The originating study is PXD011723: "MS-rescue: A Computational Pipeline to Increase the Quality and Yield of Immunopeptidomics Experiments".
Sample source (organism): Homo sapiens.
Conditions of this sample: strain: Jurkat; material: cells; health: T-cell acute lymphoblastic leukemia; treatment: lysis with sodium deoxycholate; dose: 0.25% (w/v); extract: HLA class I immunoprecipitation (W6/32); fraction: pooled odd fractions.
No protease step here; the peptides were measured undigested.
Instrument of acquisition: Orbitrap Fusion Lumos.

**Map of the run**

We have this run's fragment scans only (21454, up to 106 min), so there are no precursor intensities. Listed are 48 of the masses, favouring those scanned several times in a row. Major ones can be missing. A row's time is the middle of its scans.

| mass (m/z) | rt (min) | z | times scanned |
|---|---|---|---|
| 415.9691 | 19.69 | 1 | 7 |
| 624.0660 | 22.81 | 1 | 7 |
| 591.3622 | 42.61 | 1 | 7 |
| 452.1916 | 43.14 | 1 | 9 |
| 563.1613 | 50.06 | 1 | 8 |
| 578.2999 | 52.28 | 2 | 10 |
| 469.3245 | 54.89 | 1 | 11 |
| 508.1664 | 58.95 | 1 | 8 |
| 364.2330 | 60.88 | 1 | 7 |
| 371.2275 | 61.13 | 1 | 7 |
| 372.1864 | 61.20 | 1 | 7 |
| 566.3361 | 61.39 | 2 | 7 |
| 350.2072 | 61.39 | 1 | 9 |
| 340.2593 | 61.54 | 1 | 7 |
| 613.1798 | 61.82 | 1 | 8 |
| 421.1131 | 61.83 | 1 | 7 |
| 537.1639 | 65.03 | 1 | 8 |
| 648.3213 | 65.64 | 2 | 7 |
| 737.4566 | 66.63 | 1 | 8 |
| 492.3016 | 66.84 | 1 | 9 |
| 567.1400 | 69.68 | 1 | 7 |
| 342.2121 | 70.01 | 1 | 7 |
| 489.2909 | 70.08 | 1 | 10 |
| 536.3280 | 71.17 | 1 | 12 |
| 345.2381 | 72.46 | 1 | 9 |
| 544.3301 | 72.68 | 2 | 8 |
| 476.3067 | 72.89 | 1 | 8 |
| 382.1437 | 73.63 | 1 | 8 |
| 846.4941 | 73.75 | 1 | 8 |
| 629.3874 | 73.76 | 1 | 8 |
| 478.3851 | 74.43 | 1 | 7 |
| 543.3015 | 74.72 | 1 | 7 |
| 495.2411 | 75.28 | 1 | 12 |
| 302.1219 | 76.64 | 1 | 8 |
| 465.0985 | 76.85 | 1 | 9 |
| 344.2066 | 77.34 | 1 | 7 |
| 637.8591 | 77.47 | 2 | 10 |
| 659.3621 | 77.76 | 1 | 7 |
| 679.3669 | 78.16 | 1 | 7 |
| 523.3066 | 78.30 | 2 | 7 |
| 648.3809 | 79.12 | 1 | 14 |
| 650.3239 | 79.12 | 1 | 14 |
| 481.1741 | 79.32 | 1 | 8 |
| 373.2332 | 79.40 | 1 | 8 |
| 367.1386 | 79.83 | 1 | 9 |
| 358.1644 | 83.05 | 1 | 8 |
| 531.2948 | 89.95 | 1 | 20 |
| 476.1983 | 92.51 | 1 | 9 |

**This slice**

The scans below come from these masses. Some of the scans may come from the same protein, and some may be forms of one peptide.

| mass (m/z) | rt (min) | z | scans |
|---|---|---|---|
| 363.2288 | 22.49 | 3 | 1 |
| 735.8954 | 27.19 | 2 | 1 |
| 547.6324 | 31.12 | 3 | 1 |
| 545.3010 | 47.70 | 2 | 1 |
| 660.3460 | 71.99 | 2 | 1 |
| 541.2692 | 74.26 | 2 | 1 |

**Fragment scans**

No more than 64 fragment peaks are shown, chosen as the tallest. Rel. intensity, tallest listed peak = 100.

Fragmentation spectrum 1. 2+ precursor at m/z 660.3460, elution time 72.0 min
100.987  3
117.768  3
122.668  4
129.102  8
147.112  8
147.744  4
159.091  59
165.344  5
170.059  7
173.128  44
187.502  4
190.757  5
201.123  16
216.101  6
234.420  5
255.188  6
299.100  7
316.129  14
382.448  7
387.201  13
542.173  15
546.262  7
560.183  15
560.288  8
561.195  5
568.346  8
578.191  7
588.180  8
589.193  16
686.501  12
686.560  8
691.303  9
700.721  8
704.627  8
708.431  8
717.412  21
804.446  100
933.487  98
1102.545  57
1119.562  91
Peptide candidates: {"SLWESSQELLK": 0.99}
Annotation: 129.102 = y1-H2O, 147.112 = y1, 159.091 = Imm-W, 173.128 = a2, 201.123 = b2, 316.129 = internal WE, 387.201 = b3, 560.288 = y9^2+, 717.412 = y6, 804.446 = y7, 933.487 = y8, 1102.545 = y9-NH3, 1119.562 = y9

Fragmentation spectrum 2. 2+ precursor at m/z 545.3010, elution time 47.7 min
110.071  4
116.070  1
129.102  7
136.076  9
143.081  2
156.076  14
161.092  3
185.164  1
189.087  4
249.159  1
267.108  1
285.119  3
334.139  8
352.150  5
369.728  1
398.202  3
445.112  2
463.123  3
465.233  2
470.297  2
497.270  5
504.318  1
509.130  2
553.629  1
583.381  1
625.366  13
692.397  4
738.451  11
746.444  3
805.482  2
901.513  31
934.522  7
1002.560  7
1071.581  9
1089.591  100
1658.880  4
Peptide candidates: {"STYLKVLEH": 0.99}
Annotation: 110.071 = Imm-H, 136.076 = Imm-Y, 156.076 = y1, 161.092 = a2, 189.087 = b2, 267.108 = y2-H2O, 285.119 = y2, 334.139 = b3-H2O, 352.150 = b3, 369.728 = y6^2+, 398.202 = y3, 465.233 = b4, 470.297 = internal KVLE, 497.270 = y4, 504.318 = internal YLKV, 625.366 = y5, 692.397 = b6, 738.451 = y6, 805.482 = b7, 901.513 = y7, 934.522 = b8, 1002.560 = y8, 1089.591 = p

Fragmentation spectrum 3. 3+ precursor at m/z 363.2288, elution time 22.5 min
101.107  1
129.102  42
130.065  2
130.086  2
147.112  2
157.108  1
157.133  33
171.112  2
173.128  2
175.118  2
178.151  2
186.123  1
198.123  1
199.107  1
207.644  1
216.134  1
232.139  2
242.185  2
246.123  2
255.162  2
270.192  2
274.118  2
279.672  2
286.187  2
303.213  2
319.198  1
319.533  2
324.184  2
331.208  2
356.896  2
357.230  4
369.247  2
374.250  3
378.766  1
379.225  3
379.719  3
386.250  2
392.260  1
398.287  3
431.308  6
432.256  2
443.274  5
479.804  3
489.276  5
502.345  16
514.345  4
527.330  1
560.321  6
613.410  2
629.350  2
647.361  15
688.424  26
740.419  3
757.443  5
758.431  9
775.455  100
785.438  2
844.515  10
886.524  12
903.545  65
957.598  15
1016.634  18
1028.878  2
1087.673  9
Peptide candidates: {"AIKSWAKRK": 0.99}
Annotation: 101.107 = Imm-K, 129.102 = y1-H2O, 130.086 = y1-NH3, 147.112 = y1, 157.133 = a2, 198.123 = internal KS-H2O, 207.644 = y3-NH3^2+, 216.134 = internal KS, 242.185 = internal IK, 246.123 = internal SW-CO, 274.118 = internal SW, 286.187 = y2-NH3, 303.213 = y2, 379.225 = y6-H2O^2+, 379.719 = y6-NH3^2+, 431.308 = y3, 443.274 = y7-H2O^2+, 502.345 = y4, 688.424 = y5, 757.443 = y6-H2O, 758.431 = y6-NH3, 775.455 = y6, 886.524 = y7-NH3, 903.545 = y7, 1016.634 = y8, 1087.673 = p

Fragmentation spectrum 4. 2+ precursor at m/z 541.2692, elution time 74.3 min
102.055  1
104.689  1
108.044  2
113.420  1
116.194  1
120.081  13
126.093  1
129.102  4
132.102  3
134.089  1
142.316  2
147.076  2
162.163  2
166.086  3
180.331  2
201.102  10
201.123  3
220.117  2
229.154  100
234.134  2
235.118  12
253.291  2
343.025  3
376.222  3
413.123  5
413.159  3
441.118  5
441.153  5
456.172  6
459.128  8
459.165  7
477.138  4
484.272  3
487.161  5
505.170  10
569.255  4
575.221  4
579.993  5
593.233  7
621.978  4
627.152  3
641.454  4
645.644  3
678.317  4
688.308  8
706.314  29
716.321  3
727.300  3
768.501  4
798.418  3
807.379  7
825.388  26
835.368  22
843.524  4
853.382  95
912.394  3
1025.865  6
Peptide candidates: {"HPDQDLFPL": 0.99}
Annotation: 120.081 = Imm-F, 132.102 = y1, 229.154 = y2, 235.118 = b2, 376.222 = y3, 456.172 = internal PDQD, 569.255 = internal PDQDL, 575.221 = b5-H2O, 593.233 = b5, 678.317 = a6, 688.308 = b6-H2O, 706.314 = b6, 716.321 = internal PDQDLF, 825.388 = a7, 835.368 = b7-H2O, 853.382 = b7

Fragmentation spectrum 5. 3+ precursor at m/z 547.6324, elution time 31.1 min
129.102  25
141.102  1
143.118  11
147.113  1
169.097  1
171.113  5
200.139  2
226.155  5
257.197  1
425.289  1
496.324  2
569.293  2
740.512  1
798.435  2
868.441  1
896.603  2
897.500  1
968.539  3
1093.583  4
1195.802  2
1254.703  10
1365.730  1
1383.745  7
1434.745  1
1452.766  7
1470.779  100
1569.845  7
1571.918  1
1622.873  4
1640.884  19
Peptide candidates: {"AVSEGTKAVTKYTSAK": 0.99}
Annotation: 129.102 = y1-H2O, 143.118 = a2, 147.113 = y1, 171.113 = b2, 200.139 = y2-H2O, 569.293 = y5, 798.435 = y7, 897.500 = y8, 968.539 = y9, 1254.703 = y12, 1365.730 = y13-H2O, 1383.745 = y13, 1452.766 = y14-H2O, 1470.779 = y14, 1569.845 = y15, 1640.884 = p

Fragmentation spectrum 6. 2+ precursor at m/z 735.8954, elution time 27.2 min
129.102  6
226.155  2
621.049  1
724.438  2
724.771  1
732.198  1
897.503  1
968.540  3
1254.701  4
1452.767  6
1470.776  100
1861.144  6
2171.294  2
Compared with scan 5, this peptide measures about 170.10 Da lighter. Shared peaks include that scan's y8, y9 and y12.
Peptide candidates: {"SEGTKAVTKYTSAK": 0.60}
Annotation: 129.102 = y1-H2O, 897.503 = y8, 968.540 = y9, 1254.701 = y12, 1470.776 = p

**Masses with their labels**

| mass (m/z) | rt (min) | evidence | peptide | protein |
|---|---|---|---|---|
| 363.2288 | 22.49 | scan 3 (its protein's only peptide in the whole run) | AIKSWAKRK | MND1 (rests on one peptide) |
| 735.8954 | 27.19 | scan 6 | SEGTKAVTKYTSAK (uncertain) | H2BC12 (or a close relative), if the peptide is right |
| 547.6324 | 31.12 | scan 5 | AVSEGTKAVTKYTSAK | H2BC12 (or a close relative) |
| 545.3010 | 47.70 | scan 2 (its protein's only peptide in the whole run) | STYLKVLEH | KIF24 (rests on one peptide) |
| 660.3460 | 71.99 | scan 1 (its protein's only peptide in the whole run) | SLWESSQELLK | STAG1 (rests on one peptide) |
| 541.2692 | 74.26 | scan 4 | HPDQDLFPL | OSBPL5 |